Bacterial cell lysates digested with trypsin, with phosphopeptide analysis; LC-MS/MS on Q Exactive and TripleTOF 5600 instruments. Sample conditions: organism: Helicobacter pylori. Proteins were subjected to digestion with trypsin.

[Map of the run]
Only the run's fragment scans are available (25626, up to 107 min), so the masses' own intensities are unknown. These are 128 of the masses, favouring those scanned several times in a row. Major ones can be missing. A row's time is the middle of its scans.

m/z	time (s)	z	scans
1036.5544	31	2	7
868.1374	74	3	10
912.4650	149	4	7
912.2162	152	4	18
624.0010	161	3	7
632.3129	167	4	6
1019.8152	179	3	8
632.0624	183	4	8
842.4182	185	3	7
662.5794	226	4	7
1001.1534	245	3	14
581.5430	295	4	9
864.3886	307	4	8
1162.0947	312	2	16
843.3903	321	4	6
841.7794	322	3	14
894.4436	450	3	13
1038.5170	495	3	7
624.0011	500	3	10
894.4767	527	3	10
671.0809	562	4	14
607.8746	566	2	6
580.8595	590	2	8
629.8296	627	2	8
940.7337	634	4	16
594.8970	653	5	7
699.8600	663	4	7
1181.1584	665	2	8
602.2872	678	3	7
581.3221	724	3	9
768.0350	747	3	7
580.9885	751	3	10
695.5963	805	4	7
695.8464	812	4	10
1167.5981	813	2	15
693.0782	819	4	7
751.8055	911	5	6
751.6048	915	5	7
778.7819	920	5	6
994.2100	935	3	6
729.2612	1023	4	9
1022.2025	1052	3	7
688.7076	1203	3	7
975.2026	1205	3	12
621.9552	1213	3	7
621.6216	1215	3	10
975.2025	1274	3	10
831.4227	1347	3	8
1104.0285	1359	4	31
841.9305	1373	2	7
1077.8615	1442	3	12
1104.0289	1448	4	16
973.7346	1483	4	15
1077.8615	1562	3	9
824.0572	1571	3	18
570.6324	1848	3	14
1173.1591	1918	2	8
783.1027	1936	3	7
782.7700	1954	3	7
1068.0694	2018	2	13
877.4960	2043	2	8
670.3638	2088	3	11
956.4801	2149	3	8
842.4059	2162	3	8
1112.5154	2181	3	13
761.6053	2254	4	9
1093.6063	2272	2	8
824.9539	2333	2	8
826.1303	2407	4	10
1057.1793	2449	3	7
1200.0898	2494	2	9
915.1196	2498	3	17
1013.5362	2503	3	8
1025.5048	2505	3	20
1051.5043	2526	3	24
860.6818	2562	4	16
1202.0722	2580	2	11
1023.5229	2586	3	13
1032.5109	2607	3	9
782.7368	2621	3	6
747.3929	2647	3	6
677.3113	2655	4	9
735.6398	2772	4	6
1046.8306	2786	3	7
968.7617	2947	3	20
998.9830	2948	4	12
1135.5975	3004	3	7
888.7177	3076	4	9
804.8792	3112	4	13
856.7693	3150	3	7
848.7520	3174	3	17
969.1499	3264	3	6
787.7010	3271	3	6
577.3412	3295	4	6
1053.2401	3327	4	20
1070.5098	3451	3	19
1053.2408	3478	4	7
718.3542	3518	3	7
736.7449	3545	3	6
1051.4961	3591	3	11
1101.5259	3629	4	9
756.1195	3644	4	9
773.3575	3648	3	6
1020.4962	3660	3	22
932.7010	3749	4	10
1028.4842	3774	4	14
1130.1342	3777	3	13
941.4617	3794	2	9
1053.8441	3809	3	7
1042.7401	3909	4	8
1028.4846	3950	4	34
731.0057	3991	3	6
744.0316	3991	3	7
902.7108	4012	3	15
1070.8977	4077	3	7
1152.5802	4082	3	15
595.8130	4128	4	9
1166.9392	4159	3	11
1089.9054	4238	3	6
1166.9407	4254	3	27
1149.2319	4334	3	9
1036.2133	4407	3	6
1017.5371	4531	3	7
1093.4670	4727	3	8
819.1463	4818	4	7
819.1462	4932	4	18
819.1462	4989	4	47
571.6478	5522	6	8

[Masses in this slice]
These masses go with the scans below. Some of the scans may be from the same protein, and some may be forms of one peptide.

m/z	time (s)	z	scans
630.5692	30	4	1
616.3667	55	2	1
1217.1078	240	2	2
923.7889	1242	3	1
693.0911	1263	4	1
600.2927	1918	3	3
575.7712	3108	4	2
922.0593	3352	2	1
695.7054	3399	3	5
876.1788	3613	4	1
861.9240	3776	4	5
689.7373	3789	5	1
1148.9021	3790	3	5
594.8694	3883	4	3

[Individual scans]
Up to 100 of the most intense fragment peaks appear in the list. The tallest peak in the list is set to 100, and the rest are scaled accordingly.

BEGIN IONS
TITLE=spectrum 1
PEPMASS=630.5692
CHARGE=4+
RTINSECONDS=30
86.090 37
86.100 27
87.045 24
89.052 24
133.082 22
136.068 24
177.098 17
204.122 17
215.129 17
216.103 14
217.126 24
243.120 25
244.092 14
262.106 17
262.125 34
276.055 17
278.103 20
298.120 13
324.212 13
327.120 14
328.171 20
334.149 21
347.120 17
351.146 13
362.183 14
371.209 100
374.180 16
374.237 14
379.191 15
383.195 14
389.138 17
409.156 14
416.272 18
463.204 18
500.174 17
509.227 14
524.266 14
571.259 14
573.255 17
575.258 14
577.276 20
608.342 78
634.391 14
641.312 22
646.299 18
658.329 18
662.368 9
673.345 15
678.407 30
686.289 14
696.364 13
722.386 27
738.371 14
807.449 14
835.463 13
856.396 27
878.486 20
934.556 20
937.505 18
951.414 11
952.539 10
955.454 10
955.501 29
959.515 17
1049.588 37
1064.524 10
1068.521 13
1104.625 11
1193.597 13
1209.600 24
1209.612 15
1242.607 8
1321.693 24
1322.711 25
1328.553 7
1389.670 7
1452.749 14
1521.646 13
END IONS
Peptide: IGPN(+0.98)ASVSEVLELC(+57.02)DVLNPHNIK - likely, 75% / IGPNASVSEVLELC(+57.02)DVLNPHNIK via the M+1 peak - long shot, 5% / IGPNASVSEVLELC(+57.02)DVLNPHNLK via the M+1 peak - long shot, 5%
Protein: Phospho-2-dehydro-3-deoxyheptonate aldolase (HGK51_00620, A0ABD7CAH2)
Fragment matches, taking the likeliest candidate: 374.237 y3 | 383.195 b4 | 608.342 y5 | 722.386 y6 | 835.463 y7 | 856.396 b9 | 934.556 y8 | 1049.588 y9 | 1064.524 b20-H2O 2+ | 1209.600 y10 | 1322.711 y11

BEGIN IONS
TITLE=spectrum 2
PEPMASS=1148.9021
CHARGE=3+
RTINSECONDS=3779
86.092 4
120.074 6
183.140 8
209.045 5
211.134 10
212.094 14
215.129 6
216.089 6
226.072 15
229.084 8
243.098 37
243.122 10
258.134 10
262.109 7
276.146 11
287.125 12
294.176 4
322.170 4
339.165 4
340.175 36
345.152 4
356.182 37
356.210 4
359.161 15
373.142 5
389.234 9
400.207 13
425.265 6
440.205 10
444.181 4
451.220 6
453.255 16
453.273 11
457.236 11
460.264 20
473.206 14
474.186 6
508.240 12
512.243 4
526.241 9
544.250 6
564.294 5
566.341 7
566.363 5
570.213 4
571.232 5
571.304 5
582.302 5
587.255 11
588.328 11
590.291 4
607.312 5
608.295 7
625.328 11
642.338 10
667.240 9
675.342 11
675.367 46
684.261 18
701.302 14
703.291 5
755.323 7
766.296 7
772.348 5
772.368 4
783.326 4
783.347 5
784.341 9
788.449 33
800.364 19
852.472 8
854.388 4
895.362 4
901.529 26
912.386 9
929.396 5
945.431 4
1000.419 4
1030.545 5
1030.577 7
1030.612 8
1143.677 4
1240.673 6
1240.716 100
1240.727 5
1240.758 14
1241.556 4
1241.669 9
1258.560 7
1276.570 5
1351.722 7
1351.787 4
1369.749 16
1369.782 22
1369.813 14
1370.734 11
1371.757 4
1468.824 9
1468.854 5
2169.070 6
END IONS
Peptide: NQLTSVGDEGGFAPNFNNNVEPLEIISQAIEK - very likely, 90%
Protein: a variant or close relative of Enolase (eno, P48285)
Fragment matches: 339.165 b3-NH3 | 389.234 y3 | 440.205 b4-NH3 | 457.236 b4 | 571.304 y5-NH3 | 587.255 int. PNFNN | 588.328 y5 | 625.328 b6-H2O | 675.367 y6 | 701.302 int. PNFNNN | 788.449 y7 | 901.529 y8 | 1030.577 y9 | 1143.677 y10 | 1240.716 y11 | 1258.560 b13-H2O | 1276.570 b13 | 1351.722 y12-H2O | 1369.749 y12 | 1468.824 y13

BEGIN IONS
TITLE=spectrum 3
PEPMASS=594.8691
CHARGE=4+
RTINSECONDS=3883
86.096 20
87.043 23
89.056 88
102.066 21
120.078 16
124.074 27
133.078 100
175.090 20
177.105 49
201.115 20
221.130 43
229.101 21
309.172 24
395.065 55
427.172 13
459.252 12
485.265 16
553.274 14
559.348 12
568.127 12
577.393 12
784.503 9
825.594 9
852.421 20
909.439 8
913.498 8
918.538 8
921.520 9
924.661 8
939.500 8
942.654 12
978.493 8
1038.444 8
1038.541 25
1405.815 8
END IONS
Peptide: not identified

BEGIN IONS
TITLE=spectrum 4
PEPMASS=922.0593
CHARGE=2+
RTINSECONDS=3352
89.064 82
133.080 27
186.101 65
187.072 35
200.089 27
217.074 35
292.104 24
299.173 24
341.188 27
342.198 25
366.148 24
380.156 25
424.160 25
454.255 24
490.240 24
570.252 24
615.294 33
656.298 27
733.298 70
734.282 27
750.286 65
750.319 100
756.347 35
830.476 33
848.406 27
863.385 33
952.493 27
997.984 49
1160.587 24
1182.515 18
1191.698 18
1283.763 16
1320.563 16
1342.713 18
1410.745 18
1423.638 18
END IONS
Peptide: unidentified

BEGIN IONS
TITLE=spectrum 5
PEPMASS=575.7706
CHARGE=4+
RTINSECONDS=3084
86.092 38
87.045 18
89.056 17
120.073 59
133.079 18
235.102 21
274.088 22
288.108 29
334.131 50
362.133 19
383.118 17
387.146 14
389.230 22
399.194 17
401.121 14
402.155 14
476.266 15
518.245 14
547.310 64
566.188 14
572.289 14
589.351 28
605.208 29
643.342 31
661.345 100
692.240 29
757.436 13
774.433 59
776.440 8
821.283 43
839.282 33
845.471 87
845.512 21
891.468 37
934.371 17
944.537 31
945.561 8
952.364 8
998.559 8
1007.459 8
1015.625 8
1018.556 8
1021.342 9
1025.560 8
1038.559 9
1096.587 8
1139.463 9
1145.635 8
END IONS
Peptide: SGESEDSFIADFAVALNTGEIK - very likely, 90%
Protein: Enolase (eno, P48285)
Fragment matches: 547.310 y5 | 605.208 b6 | 643.342 y6-H2O | 661.345 y6 | 692.240 b7 | 774.433 y7 | 821.283 b8-H2O | 845.471 y8 | 934.371 b9-H2O | 944.537 y9 | 998.559 y10-NH3 | 1145.635 y11-NH3

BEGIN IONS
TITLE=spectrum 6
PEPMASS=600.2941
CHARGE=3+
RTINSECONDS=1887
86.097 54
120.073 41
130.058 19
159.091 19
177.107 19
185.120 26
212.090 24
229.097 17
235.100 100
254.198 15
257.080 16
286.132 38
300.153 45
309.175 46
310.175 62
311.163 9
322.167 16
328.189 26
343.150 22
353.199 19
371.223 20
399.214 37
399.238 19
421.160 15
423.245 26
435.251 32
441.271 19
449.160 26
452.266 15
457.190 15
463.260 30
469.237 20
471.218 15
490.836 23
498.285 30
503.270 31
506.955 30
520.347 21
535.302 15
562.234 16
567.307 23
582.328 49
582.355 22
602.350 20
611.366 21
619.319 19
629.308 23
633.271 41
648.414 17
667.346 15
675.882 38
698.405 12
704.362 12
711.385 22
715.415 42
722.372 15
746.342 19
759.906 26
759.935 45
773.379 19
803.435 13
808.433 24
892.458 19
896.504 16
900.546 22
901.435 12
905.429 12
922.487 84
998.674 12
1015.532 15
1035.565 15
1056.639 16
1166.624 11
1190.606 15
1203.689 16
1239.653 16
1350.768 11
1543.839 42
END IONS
Peptide: DFGEIAMLNC(+57.02)QLLFK - near certain, 99%
Protein: a variant or close relative of Polyamine aminopropyltransferase (speE, O25503)
Fragment matches: 86.097 immonium L/I | 449.160 b4 | 520.347 y4 | 619.319 y10 2+ | 648.414 y5 | 667.346 y11-NH3 2+ | 759.906 y13-H2O 2+ | 808.433 y6 | 922.487 y7 | 1035.565 y8 | 1166.624 y9

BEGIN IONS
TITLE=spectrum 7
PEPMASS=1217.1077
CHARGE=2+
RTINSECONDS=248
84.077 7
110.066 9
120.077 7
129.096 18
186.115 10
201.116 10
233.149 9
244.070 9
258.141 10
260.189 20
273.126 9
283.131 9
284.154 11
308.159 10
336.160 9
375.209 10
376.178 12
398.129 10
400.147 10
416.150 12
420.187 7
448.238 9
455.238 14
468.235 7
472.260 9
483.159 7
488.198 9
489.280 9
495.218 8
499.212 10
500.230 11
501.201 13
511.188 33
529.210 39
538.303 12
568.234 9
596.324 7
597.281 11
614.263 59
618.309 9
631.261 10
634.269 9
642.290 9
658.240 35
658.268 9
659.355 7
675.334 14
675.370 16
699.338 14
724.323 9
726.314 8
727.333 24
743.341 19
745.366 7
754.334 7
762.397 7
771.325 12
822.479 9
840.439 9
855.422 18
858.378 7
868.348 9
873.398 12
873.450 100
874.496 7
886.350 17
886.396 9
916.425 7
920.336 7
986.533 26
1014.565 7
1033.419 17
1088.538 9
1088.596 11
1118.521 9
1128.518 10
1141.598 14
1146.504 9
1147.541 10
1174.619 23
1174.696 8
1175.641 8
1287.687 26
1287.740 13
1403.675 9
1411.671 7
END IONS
Peptide: (-17.03)-QC(+57.02)KEELDFIISTIPTHYDLK - near certain, 99%
Protein: NAD(P)-dependent alcohol dehydrogenase (EGM89_04735, A0AB74KLY0)
Fragment matches: 120.077 immonium F | 244.070 a2 | 416.150 int. HYD | 511.188 b4-H2O | 529.210 b4 | 658.240 b5 | 675.334 y5 | 724.323 b12 2+ | 727.333 int. PTHYDL | 771.325 b6 | 855.422 y7-H2O | 868.348 b7-H2O | 873.450 y7 | 886.350 b7 | 986.533 y8 | 1033.419 b8 | 1128.518 b9-H2O | 1146.504 b9 | 1174.619 y10 | 1287.687 y11

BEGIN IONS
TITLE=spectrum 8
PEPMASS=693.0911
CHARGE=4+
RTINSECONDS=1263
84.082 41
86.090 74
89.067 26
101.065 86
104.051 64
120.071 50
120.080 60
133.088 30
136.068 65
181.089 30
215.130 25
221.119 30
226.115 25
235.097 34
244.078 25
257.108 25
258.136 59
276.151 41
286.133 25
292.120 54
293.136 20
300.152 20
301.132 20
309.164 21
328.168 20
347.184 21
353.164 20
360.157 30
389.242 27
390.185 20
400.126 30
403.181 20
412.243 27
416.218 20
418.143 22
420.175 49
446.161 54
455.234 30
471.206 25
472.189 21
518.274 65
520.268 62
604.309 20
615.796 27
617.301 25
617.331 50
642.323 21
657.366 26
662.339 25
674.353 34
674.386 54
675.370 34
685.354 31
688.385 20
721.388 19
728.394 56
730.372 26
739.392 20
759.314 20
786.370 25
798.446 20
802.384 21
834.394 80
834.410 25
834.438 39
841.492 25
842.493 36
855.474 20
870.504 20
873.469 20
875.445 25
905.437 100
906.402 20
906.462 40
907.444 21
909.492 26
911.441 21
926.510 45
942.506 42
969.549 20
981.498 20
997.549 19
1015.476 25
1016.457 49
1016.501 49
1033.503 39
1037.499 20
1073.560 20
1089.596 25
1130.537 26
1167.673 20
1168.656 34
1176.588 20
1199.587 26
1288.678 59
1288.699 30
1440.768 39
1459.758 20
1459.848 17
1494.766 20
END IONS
Peptide: YQQIADRITQALGFMQAC(+57.02)GVEIEK - very likely, 90%
Protein: Phospho-2-dehydro-3-deoxyheptonate aldolase (HGK51_00620, A0ABD7CAH2)
Fragment matches: 84.082 immonium K-NH3 | 104.051 immonium M | 120.080 immonium F | 276.151 y2 | 389.242 y3 | 518.274 y4 | 604.309 b5 | 721.388 b13-NH3 2+ | 834.410 y7 | 875.445 b7 | 905.437 y8 | 1015.476 y9-H2O | 1016.457 y9-NH3 | 1033.503 y9 | 1288.678 b11 | 1440.768 b13-H2O

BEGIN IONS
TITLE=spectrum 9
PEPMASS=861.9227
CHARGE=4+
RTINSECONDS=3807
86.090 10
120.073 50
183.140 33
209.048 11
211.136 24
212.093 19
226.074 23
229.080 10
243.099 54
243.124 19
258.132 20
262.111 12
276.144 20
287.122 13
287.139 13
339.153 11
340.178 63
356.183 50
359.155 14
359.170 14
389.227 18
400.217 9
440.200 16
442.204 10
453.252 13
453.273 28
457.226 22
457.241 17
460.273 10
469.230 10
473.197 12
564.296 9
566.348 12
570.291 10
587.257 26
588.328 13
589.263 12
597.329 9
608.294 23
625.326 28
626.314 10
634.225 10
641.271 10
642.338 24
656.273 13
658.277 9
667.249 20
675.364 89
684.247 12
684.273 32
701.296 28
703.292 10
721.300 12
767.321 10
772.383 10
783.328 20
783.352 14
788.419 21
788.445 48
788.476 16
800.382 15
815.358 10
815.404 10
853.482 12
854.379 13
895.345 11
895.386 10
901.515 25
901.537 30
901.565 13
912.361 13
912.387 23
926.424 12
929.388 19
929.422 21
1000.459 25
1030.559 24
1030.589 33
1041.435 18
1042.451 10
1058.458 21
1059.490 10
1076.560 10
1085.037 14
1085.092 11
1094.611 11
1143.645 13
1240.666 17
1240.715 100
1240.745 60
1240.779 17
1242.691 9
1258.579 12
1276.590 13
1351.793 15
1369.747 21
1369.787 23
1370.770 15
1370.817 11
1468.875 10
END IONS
Same neutral mass as scan 2, in a different charge state and at about the same time. Shared peaks include scan 2's b13, y5, y6, y7, y8, y9, y11 and y12.
Peptide: NQLTSVGDEGGFAPNFNNNVEPLEIISQAIEK - very likely, 90%
Protein: a variant or close relative of Enolase (eno, P48285)
Fragment matches: 359.155 int. SVGD | 359.170 int. PNF | 400.217 int. ISQA | 442.204 int. NNNV | 457.241 b4 | 460.273 y4 | 469.230 int. EPLE | 587.257 int. PNFNN | 588.328 y5 | 625.326 b6-H2O | 626.314 b6-NH3 | 675.364 y6 | 701.296 int. PNFNNN | 788.445 y7 | 815.404 b8 | 901.537 y8 | 926.424 b9-H2O | 1030.589 y9 | 1041.435 b11-NH3 | 1058.458 b11 | 1076.560 y19-NH3 2+ | 1143.645 y10 | 1240.715 y11 | 1258.579 b13-H2O | 1276.590 b13 | 1369.747 y12

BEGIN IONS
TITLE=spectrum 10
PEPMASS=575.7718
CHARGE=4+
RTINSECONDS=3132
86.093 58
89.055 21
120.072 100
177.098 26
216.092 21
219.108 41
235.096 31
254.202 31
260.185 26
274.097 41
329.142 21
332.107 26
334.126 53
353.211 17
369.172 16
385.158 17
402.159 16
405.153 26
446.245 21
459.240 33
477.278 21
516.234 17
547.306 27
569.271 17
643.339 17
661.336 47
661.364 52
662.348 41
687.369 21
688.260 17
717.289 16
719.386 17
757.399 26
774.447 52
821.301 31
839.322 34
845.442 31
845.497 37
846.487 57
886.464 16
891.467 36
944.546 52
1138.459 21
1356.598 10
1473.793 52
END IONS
Same precursor as scan 5. Shared peaks include that scan's y5, y7 and y9.
Peptide: SGESEDSFIADFAVALNTGEIK - very likely, 90%
Protein: Enolase (eno, P48285)
Fragment matches: 547.306 y5 | 643.339 y6-H2O | 661.364 y6 | 757.399 y7-NH3 | 774.447 y7 | 821.301 b8-H2O | 839.322 b8 | 845.497 y8 | 944.546 y9 | 1138.459 b11 | 1356.598 b13

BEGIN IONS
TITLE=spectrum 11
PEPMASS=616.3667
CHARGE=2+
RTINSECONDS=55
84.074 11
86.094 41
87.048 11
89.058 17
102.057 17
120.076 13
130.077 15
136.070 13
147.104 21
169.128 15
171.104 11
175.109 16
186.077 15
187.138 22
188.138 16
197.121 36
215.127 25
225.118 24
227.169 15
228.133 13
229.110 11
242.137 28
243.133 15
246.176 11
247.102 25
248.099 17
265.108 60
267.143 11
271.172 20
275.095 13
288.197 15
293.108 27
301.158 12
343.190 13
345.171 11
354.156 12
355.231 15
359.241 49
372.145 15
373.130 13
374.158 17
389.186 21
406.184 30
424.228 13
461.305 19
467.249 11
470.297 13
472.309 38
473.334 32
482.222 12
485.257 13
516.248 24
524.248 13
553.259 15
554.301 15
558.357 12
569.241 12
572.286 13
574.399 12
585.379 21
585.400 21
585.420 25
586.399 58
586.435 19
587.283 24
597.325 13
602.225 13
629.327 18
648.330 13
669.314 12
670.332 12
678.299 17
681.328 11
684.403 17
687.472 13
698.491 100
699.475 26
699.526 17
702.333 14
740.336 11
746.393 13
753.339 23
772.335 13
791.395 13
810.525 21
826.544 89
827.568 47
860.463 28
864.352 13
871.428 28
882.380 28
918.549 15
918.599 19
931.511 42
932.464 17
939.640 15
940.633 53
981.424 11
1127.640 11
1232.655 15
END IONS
Peptide: EYLQLLLALR - near certain, 99%
Protein: a variant or close relative of site-specific DNA-methyltransferase (adenine-specific) (EGV97_07940, A0A4Y4XJN9)
Fragment matches: 86.094 immonium L/I | 102.057 a1 | 271.172 y2-NH3 | 275.095 b2-H2O | 288.197 y2 | 293.108 b2 | 355.231 int. LQL | 359.241 y3 | 516.248 b4-H2O | 585.400 y5 | 629.327 b5-H2O | 698.491 y6 | 826.544 y7 | 939.640 y8

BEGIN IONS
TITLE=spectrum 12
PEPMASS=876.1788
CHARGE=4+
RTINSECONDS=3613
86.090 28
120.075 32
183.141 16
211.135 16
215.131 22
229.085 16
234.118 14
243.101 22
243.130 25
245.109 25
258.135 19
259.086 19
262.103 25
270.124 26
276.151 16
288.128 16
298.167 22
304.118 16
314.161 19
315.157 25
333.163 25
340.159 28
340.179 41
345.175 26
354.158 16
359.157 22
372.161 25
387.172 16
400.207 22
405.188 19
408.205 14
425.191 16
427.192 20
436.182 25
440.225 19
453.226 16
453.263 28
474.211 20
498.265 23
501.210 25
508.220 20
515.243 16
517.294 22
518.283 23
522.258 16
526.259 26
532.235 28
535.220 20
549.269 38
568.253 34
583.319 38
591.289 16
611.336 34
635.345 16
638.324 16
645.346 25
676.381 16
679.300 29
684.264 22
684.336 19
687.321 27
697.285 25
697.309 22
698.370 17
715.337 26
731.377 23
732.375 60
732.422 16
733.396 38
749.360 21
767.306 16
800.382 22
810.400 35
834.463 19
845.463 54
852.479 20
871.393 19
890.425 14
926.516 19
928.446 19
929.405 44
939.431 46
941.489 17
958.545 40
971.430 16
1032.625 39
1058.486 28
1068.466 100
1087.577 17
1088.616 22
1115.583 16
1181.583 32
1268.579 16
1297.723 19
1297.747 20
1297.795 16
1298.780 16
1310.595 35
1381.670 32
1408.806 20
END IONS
Peptide: NQLTSVGDEGGFAPNFNNNVEPLEIISQAIE(+57.02)K - long shot, 30% / NQLTSVGDEGGFAPNFNNNVEPLEIISQAIEK(+57.02) - long shot, 5%
Positional isomers that this scan does not fully resolve.
Protein: a variant or close relative of Enolase (eno, P48285), if the peptide is right
Fragment matches, taking the likeliest candidate: 243.101 b2 | 315.157 y2-H2O | 517.294 y4 | 526.259 b5-H2O | 645.346 y5 | 732.375 y6 | 845.463 y7 | 958.545 y8 | 1058.486 b11 | 1087.577 y9 | 1297.747 y11

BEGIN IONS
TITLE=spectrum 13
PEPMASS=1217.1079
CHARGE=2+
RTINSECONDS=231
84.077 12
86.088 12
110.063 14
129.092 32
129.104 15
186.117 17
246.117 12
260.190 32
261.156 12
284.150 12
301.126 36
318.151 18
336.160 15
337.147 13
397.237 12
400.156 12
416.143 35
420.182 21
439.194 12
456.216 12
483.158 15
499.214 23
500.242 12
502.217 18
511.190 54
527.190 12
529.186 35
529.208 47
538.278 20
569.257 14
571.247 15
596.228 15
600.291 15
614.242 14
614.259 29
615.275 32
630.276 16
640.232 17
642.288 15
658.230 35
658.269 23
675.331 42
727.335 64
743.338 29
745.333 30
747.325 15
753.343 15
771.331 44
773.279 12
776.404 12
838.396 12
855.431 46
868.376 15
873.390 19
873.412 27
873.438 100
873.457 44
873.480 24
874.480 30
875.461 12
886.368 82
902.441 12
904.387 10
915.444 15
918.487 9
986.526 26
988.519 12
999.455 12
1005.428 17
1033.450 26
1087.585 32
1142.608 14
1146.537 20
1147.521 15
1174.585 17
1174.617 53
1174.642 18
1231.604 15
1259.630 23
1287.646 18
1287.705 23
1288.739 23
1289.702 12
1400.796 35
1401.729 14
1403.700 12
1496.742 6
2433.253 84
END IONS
The same precursor as scan 7 and at about the same time. Shared peaks include scan 7's b4, b6, b7, y7, y8, y10 and y11.
Peptide: (-17.03)-QC(+57.02)KEELDFIISTIPTHYDLK - near certain, 99%
Protein: NAD(P)-dependent alcohol dehydrogenase (EGM89_04735, A0AB74KLY0)
Fragment matches: 129.104 y1-H2O | 511.190 b4-H2O | 529.208 b4 | 538.278 y4 | 614.259 int. PTHYD | 640.232 b5-H2O | 743.338 a6 | 771.331 b6 | 776.404 y6 | 855.431 y7-H2O | 873.438 y7 | 886.368 b7 | 986.526 y8 | 1033.450 b8 | 1087.585 y9 | 1146.537 b9 | 1174.617 y10 | 1287.705 y11 | 1400.796 y12

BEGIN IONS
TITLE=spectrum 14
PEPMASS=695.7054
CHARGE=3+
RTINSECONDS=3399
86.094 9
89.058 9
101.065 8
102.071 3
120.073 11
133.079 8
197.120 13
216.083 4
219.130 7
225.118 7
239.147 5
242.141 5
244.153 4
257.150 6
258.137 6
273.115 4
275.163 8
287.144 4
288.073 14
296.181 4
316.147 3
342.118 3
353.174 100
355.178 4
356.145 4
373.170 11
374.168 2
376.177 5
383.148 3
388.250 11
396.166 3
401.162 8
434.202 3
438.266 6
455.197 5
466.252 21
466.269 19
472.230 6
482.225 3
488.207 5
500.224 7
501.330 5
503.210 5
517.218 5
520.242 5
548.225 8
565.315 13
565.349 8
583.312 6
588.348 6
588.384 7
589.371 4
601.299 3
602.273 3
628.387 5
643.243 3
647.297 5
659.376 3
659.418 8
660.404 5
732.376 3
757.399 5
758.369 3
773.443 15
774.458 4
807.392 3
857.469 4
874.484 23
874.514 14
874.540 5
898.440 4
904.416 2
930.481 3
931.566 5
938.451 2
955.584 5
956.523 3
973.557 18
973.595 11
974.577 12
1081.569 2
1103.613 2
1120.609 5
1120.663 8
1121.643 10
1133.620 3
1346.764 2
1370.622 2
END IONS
Peptide: (-17.03)-QIQLVGDDLFVTNASLLQK - toss-up, 45% / (-17.03)-QIQLVGDDLFVTNASILQK - toss-up, 45%
Leucine and isoleucine cannot be told apart here.
Protein: Enolase (eno, P48285)
Fragment matches, taking the likeliest candidate: 86.094 immonium L/I | 225.118 b2 | 258.137 y2-NH3 | 353.174 b3 | 388.250 y3 | 438.266 a4 | 466.269 b4 | 501.330 y4 | 659.418 y6 | 732.376 y13 2+ | 773.443 y7 | 857.469 y8-NH3 | 874.514 y8 | 956.523 y9-NH3 | 973.557 y9 | 1103.613 y10-NH3 | 1120.609 y10

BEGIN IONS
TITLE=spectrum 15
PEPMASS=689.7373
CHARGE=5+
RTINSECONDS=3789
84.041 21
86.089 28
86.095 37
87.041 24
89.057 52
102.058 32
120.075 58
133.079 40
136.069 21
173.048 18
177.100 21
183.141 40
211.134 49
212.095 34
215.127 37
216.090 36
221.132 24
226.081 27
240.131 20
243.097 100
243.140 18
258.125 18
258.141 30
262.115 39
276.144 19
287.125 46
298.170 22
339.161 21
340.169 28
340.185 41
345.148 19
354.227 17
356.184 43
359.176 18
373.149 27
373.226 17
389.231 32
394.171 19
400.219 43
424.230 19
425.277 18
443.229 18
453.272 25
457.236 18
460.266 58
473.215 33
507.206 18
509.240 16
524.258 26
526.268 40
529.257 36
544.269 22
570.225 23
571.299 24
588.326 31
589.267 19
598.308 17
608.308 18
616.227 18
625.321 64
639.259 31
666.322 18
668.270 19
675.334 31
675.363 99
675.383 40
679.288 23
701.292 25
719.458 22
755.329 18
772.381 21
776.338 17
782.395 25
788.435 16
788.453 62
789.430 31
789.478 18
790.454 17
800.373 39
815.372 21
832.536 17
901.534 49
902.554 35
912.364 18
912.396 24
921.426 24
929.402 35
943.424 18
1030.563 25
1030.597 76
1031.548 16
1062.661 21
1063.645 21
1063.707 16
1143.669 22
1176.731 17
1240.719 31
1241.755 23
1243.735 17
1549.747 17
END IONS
Same neutral mass as scan 9, at another charge and at about the same time. Shared peaks include that scan's b4, y4, y5, y6, y7, y8, y10 and y11.
Peptide: NQLTSVGDEGGFAPNFNNNVEPLEIISQAIEK - very likely, 90%
Protein: a variant or close relative of Enolase (eno, P48285)
Fragment matches: 86.095 immonium L/I | 226.081 b2-NH3 | 258.141 y2-H2O | 262.115 int. GGF | 339.161 b3-NH3 | 340.185 int. EPL | 356.184 b3 | 389.231 y3 | 400.219 int. ISQA | 453.272 int. PLEI | 457.236 b4 | 460.266 y4 | 473.215 int. PNFN | 526.268 b5-H2O | 544.269 b5 | 571.299 y5-NH3 | 588.326 y5 | 625.321 b6-H2O | 675.363 y6 | 701.292 int. PNFNNN | 788.453 y7 | 815.372 b8 | 901.534 y8 | 1030.563 y9 | 1143.669 y10 | 1240.719 y11

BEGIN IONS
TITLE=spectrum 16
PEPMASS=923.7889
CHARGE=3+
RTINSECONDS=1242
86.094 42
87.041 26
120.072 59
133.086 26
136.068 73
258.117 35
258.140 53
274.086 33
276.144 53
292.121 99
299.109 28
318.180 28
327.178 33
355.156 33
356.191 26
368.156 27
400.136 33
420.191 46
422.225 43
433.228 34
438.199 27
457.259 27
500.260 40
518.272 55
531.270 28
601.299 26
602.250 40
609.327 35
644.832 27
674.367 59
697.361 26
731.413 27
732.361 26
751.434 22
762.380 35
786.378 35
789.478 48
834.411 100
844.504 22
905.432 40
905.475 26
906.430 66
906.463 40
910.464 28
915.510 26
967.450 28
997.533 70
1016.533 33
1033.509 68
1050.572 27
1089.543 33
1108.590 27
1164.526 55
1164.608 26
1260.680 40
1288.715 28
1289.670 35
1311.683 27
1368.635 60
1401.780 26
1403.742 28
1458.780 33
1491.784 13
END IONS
The same neutral mass as scan 8, in a different charge state and at about the same time. Recurring here: scan 8's y4, y7, y8 and y9.
Peptide: YQQIADRITQALGFMQAC(+57.02)GVEIEK - very likely, 90%
Protein: Phospho-2-dehydro-3-deoxyheptonate aldolase (HGK51_00620, A0ABD7CAH2)
Fragment matches: 86.094 immonium L/I | 258.140 y2-H2O | 420.191 b3 | 518.272 y4 | 609.327 b10 2+ | 644.832 b11 2+ | 674.367 y6 | 732.361 y13-H2O 2+ | 834.411 y7 | 905.432 y8 | 1033.509 y9 | 1164.526 y10 | 1368.635 y12 | 1458.780 b13

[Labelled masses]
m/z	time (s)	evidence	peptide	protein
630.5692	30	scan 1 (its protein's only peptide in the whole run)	IGPN(+0.98)ASVSEVLELC(+57.02)DVLNPHNIK (I or L uncertain)	Phospho-2-dehydro-3-deoxyheptonate aldolase (A0ABD7CAH2) (rests on one peptide)
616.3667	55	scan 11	EYLQLLLALR	a variant or close relative of site-specific DNA-methyltransferase (adenine-specific) (A0A4Y4XJN9)
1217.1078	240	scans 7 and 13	(-17.03)-QC(+57.02)KEELDFIISTIPTHYDLK	NAD(P)-dependent alcohol dehydrogenase (A0AB74KLY0)
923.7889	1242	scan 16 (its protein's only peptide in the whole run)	YQQIADRITQALGFMQAC(+57.02)GVEIEK	Phospho-2-dehydro-3-deoxyheptonate aldolase (A0ABD7CAH2) (rests on one peptide)
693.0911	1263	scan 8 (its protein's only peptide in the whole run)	YQQIADRITQALGFMQAC(+57.02)GVEIEK	Phospho-2-dehydro-3-deoxyheptonate aldolase (A0ABD7CAH2) (rests on one peptide)
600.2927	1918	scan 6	DFGEIAMLNC(+57.02)QLLFK	a variant or close relative of speE
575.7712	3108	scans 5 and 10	SGESEDSFIADFAVALNTGEIK	eno
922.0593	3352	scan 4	unknown	-
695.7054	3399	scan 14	(-17.03)-QIQLVGDDLFVTNASLLQK (I or L uncertain)	eno
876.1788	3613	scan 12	NQLTSVGDEGGFAPNFNNNVEPLEIISQAIE(+57.02)K (only a guess)	a variant or close relative of eno, if the peptide is right
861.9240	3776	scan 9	NQLTSVGDEGGFAPNFNNNVEPLEIISQAIEK	a variant or close relative of eno
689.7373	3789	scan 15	NQLTSVGDEGGFAPNFNNNVEPLEIISQAIEK	a variant or close relative of eno
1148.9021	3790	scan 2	NQLTSVGDEGGFAPNFNNNVEPLEIISQAIEK	a variant or close relative of eno
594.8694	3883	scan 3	unknown	-

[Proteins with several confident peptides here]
- Scans 1, 8 and 16: 2 peptides of Phospho-2-dehydro-3-deoxyheptonate aldolase (HGK51_00620, A0ABD7CAH2). These scans cover residues 198-221 and 291-313 of its 449 residues.
- Scans 2, 5, 9, 10, 14 and 15: 3 peptides of Enolase (eno, P48285) or of its close relatives. Scan 12 may belong here too.